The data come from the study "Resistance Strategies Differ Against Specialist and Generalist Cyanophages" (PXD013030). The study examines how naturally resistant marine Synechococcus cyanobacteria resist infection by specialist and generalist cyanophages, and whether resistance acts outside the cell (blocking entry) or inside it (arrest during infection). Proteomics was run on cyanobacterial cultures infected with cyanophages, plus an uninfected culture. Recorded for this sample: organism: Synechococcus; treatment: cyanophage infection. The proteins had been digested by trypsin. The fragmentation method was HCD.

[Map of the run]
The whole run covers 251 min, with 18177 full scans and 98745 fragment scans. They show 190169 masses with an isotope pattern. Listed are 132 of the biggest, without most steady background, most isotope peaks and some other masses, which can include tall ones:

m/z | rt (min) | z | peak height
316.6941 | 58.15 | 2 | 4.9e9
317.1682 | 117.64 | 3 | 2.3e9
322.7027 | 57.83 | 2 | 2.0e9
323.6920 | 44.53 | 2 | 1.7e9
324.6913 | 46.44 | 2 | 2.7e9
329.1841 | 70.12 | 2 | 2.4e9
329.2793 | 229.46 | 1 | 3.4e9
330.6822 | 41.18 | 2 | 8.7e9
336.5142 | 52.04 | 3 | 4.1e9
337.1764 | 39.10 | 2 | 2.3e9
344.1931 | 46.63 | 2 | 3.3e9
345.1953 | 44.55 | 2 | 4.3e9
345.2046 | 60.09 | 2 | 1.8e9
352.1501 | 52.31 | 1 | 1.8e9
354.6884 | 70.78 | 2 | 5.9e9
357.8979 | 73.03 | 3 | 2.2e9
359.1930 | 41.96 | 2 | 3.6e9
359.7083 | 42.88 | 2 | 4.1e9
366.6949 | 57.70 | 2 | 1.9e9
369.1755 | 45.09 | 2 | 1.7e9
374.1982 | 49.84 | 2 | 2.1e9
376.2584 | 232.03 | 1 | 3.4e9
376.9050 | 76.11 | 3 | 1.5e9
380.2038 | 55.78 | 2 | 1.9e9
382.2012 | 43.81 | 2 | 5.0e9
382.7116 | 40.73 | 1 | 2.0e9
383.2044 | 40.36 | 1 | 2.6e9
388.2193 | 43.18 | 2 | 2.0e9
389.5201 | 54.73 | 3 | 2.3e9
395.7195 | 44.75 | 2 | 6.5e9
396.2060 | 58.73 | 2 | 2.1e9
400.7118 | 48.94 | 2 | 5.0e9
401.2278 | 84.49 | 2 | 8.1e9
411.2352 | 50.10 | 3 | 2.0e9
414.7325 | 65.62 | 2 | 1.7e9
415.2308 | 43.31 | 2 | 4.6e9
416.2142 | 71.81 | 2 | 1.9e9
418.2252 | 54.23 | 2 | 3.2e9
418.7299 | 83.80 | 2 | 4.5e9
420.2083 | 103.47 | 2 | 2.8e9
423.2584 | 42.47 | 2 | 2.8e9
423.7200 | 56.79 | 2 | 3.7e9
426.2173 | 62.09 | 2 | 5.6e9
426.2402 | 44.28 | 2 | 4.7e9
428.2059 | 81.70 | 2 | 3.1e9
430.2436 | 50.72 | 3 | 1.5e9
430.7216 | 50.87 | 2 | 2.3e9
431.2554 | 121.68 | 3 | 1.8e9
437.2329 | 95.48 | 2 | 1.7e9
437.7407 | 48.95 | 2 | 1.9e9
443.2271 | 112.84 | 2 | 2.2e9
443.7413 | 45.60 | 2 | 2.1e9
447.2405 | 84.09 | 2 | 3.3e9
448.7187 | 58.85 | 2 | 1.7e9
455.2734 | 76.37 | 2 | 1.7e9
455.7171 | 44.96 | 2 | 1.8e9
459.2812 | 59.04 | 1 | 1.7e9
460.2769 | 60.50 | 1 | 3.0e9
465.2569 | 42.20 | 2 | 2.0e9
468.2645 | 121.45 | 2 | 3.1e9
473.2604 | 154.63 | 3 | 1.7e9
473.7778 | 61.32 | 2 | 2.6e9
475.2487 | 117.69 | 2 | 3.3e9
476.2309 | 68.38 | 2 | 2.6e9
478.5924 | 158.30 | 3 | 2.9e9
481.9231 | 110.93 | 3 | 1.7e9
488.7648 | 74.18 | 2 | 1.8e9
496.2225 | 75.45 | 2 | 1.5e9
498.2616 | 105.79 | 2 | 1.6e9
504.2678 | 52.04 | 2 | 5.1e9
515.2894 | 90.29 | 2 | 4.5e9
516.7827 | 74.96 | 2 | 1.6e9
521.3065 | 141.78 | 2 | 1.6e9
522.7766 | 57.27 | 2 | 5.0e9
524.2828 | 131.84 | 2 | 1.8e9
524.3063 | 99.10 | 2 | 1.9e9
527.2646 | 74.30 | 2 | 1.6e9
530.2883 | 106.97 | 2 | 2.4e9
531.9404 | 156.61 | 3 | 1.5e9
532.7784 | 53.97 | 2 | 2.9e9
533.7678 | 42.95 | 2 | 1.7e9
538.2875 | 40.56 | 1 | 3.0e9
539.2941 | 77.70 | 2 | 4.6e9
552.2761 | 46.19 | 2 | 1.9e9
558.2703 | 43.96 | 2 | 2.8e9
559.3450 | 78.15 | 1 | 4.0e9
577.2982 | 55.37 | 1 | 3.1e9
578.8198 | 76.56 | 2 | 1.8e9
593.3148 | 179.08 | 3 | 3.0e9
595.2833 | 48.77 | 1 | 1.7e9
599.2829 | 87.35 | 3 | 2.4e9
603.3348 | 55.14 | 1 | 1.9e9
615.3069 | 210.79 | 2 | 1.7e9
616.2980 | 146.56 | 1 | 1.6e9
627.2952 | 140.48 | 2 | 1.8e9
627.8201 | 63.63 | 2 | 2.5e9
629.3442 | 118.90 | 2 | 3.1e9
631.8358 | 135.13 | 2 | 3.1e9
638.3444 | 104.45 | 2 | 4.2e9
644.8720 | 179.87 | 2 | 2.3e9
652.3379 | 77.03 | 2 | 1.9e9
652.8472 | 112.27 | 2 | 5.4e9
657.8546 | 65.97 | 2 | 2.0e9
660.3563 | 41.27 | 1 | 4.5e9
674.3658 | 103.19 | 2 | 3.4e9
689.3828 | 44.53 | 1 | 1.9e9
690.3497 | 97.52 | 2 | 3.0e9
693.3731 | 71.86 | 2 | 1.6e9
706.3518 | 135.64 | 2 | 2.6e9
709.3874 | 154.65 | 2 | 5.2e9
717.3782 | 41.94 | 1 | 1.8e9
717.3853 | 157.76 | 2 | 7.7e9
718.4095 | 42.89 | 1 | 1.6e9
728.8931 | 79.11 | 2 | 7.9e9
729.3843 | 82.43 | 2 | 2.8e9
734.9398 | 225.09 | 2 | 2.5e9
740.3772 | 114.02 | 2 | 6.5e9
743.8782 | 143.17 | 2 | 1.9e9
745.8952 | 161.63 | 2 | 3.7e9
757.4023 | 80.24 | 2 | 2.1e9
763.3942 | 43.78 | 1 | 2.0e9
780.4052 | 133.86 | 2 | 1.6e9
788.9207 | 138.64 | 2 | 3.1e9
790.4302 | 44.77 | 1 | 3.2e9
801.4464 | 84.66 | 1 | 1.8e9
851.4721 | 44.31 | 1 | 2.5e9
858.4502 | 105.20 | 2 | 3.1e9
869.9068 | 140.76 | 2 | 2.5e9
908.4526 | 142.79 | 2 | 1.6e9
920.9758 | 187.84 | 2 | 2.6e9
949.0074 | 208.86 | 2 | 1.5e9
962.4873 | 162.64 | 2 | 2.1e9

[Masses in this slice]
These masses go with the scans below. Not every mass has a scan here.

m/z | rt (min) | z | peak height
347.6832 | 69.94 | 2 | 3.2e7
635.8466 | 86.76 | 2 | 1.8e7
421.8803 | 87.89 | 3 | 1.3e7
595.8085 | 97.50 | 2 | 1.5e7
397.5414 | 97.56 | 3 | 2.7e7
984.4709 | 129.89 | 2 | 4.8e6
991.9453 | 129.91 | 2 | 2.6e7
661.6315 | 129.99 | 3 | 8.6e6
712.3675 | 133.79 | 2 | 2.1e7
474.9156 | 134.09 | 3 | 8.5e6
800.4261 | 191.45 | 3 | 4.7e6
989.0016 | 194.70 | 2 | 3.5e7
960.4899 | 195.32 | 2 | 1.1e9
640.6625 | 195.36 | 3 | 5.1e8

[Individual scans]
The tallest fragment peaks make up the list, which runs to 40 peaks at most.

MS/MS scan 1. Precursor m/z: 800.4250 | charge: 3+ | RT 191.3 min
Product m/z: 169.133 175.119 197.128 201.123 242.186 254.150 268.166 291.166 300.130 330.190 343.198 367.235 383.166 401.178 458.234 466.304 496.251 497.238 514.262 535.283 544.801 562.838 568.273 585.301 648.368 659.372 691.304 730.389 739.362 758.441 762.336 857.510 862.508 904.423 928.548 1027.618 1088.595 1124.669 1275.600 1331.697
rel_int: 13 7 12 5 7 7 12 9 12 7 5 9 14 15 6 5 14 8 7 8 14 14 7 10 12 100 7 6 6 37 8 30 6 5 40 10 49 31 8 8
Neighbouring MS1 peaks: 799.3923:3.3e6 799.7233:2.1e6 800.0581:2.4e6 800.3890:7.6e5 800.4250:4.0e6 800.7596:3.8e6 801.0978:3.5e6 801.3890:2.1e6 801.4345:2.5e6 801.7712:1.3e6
Plausible peptides:
1) [Carbamidomethyl]-GGQTLAGFDLGNSPVAVVPATVSGK (prob. 0.70)
2) anything else (prob. 0.30)
Assigned peaks: [(169.133, "PV-CO internal"), (197.128, "PV internal"), (201.123, "TV internal"), (268.166, "PVA internal"), (291.166, "y_3"), (300.130, "b_3"), (330.190, "y_7^2"), (343.198, "QTL internal"), (367.235, "PVAV internal"), (383.166, "b_4-H2O"), (401.178, "b_4"), (466.304, "PVAVV internal"), (496.251, "b_5-H2O"), (497.238, "b_5-NH3"), (514.262, "b_5"), (562.838, "y_12^2"), (568.273, "b_6-NH3"), (585.301, "b_6"), (659.372, "y_7"), (758.441, "y_8"), (857.510, "y_9"), (904.423, "b_9"), (928.548, "y_10"), (1027.618, "y_11"), (1124.669, "y_12"), (1275.600, "b_13")]

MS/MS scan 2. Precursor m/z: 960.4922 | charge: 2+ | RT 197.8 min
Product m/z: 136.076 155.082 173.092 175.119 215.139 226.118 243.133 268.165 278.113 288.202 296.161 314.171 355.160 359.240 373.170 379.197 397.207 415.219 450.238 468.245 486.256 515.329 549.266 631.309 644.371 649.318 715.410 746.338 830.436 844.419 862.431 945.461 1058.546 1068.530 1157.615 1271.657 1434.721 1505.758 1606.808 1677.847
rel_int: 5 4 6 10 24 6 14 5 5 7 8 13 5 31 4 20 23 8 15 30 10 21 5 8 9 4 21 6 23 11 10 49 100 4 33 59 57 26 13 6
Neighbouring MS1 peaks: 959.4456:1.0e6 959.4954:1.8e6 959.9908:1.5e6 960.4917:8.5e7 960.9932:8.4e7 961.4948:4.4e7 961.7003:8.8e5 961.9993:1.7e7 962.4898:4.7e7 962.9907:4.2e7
Plausible peptides:
1) EIATAYNVLDDAEGVALR (prob. 0.99)
Assigned peaks: [(136.076, "Y immonium"), (155.082, "AT-H2O internal"), (173.092, "AT internal"), (175.119, "y_1"), (215.139, "a_2"), (243.133, "b_2"), (278.113, "YN internal"), (288.202, "y_2"), (296.161, "b_3-H2O"), (314.171, "b_3"), (359.240, "y_3"), (397.207, "b_4-H2O"), (415.219, "b_4"), (468.245, "b_5-H2O"), (486.256, "b_5"), (515.329, "y_5"), (631.309, "b_6-H2O"), (644.371, "y_6"), (649.318, "b_6"), (715.410, "y_7"), (746.338, "b_7-NH3"), (830.436, "y_8"), (844.419, "b_8-H2O"), (862.431, "b_8"), (945.461, "y_9"), (1058.546, "y_10"), (1157.615, "y_11"), (1271.657, "y_12"), (1434.721, "y_13"), (1505.758, "y_14"), (1606.808, "y_15"), (1677.847, "y_16")]

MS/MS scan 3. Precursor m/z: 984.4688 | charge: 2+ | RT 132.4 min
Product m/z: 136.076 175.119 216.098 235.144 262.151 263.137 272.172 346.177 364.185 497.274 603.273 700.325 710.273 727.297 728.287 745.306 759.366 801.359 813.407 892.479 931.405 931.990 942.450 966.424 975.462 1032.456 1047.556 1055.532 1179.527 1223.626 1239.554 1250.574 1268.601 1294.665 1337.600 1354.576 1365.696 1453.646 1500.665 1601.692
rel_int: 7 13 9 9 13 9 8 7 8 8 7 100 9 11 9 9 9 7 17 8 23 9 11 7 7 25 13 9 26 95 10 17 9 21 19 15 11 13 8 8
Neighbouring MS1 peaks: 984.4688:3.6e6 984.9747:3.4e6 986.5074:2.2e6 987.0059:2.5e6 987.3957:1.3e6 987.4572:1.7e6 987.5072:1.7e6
Plausible peptides:
1) VSGGTIVDGGADDDSLTFNK (prob. 0.60)
2) anything else (prob. 0.40)
Assigned peaks: [(497.274, "b_6-H2O"), (975.462, "precursor-H2O^2"), (1239.554, "y_12"), (1354.576, "y_13"), (1453.646, "y_14")]

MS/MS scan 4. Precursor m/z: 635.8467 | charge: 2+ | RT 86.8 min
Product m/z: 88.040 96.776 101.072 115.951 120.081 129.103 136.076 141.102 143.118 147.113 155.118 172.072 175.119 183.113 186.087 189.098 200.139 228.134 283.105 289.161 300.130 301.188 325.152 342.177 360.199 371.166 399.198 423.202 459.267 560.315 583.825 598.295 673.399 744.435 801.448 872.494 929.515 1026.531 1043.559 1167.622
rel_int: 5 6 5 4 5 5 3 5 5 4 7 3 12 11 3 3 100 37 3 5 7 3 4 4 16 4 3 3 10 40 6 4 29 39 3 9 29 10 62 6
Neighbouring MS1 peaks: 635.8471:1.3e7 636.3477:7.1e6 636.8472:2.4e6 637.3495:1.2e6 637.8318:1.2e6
Plausible peptides:
1) NINGQAITVANR (prob. 0.99)
Assigned peaks: [(101.072, "Q immonium"), (172.072, "NG internal"), (175.119, "y_1"), (186.087, "GQ internal"), (200.139, "a_2"), (228.134, "b_2"), (289.161, "y_2"), (300.130, "NGQ internal"), (325.152, "b_3-NH3"), (342.177, "b_3"), (360.199, "y_3"), (371.166, "NGQA internal"), (399.198, "b_4"), (459.267, "y_4"), (560.315, "y_5"), (598.295, "b_6"), (673.399, "y_6"), (744.435, "y_7"), (872.494, "y_8"), (929.515, "y_9"), (1026.531, "y_10-NH3"), (1043.559, "y_10")]

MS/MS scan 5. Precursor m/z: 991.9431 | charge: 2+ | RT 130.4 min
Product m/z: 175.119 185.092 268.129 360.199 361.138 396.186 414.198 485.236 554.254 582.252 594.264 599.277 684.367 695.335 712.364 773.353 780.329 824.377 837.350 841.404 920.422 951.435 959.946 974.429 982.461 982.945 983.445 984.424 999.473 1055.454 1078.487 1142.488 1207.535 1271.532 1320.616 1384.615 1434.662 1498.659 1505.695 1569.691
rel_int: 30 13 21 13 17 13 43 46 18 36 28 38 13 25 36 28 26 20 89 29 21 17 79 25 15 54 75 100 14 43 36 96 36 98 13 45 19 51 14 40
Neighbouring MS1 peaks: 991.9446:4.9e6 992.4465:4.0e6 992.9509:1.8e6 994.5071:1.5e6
Plausible peptides:
1) PSTQANLESAFGGESM[Oxidation]ANR (prob. 0.99)
Assigned peaks: [(175.119, "y_1"), (185.092, "b_2"), (268.129, "b_3-H2O"), (360.199, "y_3"), (396.186, "b_4-H2O"), (414.198, "b_4"), (485.236, "b_5"), (582.252, "b_6-NH3"), (594.264, "y_5"), (599.277, "b_6"), (684.367, "a_7"), (695.335, "b_7-NH3"), (712.364, "b_7"), (773.353, "y_8-CH4SO"), (780.329, "y_7"), (824.377, "b_8-NH3"), (837.350, "y_8"), (841.404, "b_8"), (920.422, "y_9-CH4SO"), (959.946, "precursor-CH4SO^2"), (982.945, "precursor-H2O^2"), (983.445, "precursor-H2O^2 M+1"), (984.424, "y_9"), (999.473, "b_10"), (1055.454, "y_10"), (1078.487, "y_11-CH4SO"), (1142.488, "y_11"), (1207.535, "y_12-CH4SO"), (1271.532, "y_12"), (1320.616, "y_13-CH4SO"), (1384.615, "y_13"), (1434.662, "y_14-CH4SO"), (1498.659, "y_14"), (1505.695, "y_15-CH4SO"), (1569.691, "y_15")]

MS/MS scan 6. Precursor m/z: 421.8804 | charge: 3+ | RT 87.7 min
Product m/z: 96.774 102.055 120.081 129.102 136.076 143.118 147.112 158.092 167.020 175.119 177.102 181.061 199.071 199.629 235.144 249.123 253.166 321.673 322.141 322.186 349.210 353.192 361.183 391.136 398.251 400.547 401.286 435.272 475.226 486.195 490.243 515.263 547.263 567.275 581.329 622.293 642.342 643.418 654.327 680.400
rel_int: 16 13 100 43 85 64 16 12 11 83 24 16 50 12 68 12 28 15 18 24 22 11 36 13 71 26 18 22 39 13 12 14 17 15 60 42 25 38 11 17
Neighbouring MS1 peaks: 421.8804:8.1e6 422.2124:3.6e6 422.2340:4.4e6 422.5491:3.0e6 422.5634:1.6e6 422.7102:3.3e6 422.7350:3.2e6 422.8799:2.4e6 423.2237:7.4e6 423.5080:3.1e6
Plausible peptides:
1) [Carbamidomethyl]-LRAPM[Oxidation]FNADR (prob. 0.80)
2) anything else (prob. 0.20)
Assigned peaks: [(120.081, "F immonium"), (143.118, "a_1"), (158.092, "y_1-NH3"), (175.119, "y_1"), (199.629, "b_3^2"), (321.673, "b_5^2"), (361.183, "y_3"), (398.251, "b_3"), (400.547, "precursor-CH4SO^3"), (475.226, "y_4"), (515.263, "y_9-CH4SO^2"), (547.263, "y_9^2"), (622.293, "y_5"), (642.342, "b_5")]

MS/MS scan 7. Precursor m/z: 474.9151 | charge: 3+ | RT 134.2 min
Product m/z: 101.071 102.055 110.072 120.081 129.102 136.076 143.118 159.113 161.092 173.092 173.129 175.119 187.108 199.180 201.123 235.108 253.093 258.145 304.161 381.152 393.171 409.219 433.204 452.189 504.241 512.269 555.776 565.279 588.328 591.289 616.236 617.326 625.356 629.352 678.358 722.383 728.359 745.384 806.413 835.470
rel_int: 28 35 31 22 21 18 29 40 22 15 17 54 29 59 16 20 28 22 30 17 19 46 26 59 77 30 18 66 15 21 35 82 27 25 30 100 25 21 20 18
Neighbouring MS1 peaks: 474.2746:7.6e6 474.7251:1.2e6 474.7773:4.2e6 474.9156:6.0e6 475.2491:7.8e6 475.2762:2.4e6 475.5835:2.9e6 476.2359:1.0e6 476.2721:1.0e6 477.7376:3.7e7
Plausible peptides:
1) DHQALLQLAEER (prob. 0.99)
Assigned peaks: [(101.071, "Q immonium"), (102.055, "E immonium"), (110.072, "H immonium"), (175.119, "y_1"), (253.093, "b_2"), (304.161, "y_2"), (381.152, "b_3"), (433.204, "y_3"), (452.189, "b_4"), (504.241, "y_4"), (617.326, "y_5"), (678.358, "b_6"), (728.359, "y_6-NH3"), (745.384, "y_6"), (806.413, "b_7")]

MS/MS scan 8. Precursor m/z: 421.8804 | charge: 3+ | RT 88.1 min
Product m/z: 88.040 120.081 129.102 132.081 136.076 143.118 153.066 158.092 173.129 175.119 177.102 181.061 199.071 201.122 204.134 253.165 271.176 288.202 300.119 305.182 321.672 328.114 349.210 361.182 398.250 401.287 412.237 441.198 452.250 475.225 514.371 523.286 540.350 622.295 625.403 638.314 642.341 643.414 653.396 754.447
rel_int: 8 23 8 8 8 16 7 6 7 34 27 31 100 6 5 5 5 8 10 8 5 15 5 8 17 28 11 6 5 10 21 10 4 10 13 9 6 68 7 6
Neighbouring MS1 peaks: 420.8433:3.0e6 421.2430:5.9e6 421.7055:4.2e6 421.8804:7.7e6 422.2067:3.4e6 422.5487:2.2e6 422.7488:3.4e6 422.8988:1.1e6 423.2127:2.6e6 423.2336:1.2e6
Plausible peptides:
1) [Carbamidomethyl]-LRAPM[Oxidation]FNADR (prob. 0.50)
2) anything else (prob. 0.50)
Assigned peaks: [(88.040, "D immonium"), (120.081, "F immonium"), (143.118, "a_1"), (158.092, "y_1-NH3"), (175.119, "y_1"), (321.672, "b_5^2"), (361.182, "y_3"), (398.250, "b_3"), (475.225, "y_4"), (622.295, "y_5"), (642.341, "b_5")]

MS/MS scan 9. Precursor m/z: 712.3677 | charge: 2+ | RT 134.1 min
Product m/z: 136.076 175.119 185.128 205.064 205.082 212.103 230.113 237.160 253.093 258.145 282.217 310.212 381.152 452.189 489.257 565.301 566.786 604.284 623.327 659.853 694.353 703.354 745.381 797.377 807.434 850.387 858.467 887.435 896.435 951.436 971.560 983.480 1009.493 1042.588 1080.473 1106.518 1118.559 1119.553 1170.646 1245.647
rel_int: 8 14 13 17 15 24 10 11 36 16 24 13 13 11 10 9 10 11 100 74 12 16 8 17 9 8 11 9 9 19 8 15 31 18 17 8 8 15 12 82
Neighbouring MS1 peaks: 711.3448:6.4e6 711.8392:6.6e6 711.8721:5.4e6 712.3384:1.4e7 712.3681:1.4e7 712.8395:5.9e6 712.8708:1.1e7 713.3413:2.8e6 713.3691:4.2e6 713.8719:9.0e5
Plausible peptides:
1) DHQALLQLAEER via the M+1 peak (prob. 0.90)
Assigned peaks: [(175.119, "y_1"), (253.093, "b_2"), (381.152, "b_3"), (452.189, "b_4"), (703.354, "precursor-NH3^2"), (745.381, "y_6"), (858.467, "y_7"), (971.560, "y_8"), (1042.588, "y_9"), (1170.646, "y_10")]

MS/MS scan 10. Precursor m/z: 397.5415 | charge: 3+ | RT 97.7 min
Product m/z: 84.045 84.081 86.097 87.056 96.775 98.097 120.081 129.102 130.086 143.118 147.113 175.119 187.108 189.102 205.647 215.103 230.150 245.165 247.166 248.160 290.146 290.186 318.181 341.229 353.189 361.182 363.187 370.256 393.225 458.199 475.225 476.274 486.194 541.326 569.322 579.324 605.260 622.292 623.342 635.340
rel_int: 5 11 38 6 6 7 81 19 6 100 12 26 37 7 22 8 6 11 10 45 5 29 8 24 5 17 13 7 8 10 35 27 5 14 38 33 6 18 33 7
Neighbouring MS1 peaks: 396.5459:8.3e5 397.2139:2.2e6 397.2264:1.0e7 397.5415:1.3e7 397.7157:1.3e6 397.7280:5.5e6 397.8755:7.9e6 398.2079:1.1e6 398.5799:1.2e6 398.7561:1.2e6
Plausible peptides:
1) LRAPMFNADR (prob. 0.99)
Assigned peaks: [(86.097, "L/I immonium"), (87.056, "N immonium"), (120.081, "F immonium"), (175.119, "y_1"), (290.146, "y_2"), (341.229, "b_3"), (361.182, "y_3"), (458.199, "y_4-NH3"), (475.225, "y_4"), (541.326, "a_5"), (569.322, "b_5"), (622.292, "y_5")]

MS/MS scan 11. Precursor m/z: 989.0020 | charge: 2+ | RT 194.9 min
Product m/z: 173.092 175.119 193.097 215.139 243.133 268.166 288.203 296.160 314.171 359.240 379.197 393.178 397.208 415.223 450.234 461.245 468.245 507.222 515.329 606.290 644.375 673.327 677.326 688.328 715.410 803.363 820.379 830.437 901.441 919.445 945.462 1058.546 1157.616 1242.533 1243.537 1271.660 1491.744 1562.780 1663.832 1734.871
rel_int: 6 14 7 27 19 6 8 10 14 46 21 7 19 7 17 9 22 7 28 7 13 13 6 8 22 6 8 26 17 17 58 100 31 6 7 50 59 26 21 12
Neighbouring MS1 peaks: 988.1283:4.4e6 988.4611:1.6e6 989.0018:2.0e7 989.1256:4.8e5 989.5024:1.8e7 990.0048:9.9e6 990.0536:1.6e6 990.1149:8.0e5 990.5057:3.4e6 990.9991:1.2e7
Plausible peptides: no reliable match

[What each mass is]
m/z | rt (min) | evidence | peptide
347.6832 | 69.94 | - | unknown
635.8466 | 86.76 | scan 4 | NINGQAITVANR
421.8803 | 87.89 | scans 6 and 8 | [Carbamidomethyl]-LRAPM[Oxidation]FNADR (uncertain)
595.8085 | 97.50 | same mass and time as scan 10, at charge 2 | LRAPMFNADR
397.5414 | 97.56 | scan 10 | LRAPMFNADR
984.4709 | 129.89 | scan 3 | VSGGTIVDGGADDDSLTFNK (uncertain)
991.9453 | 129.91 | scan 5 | PSTQANLESAFGGESM[Oxidation]ANR
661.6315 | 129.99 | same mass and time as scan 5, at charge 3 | PSTQANLESAFGGESM[Oxidation]ANR
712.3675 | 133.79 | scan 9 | DHQALLQLAEER via the M+1 peak
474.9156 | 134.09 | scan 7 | DHQALLQLAEER
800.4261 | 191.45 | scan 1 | [Carbamidomethyl]-GGQTLAGFDLGNSPVAVVPATVSGK (uncertain)
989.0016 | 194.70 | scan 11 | unknown
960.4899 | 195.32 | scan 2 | EIATAYNVLDDAEGVALR
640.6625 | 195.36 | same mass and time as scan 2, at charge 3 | EIATAYNVLDDAEGVALR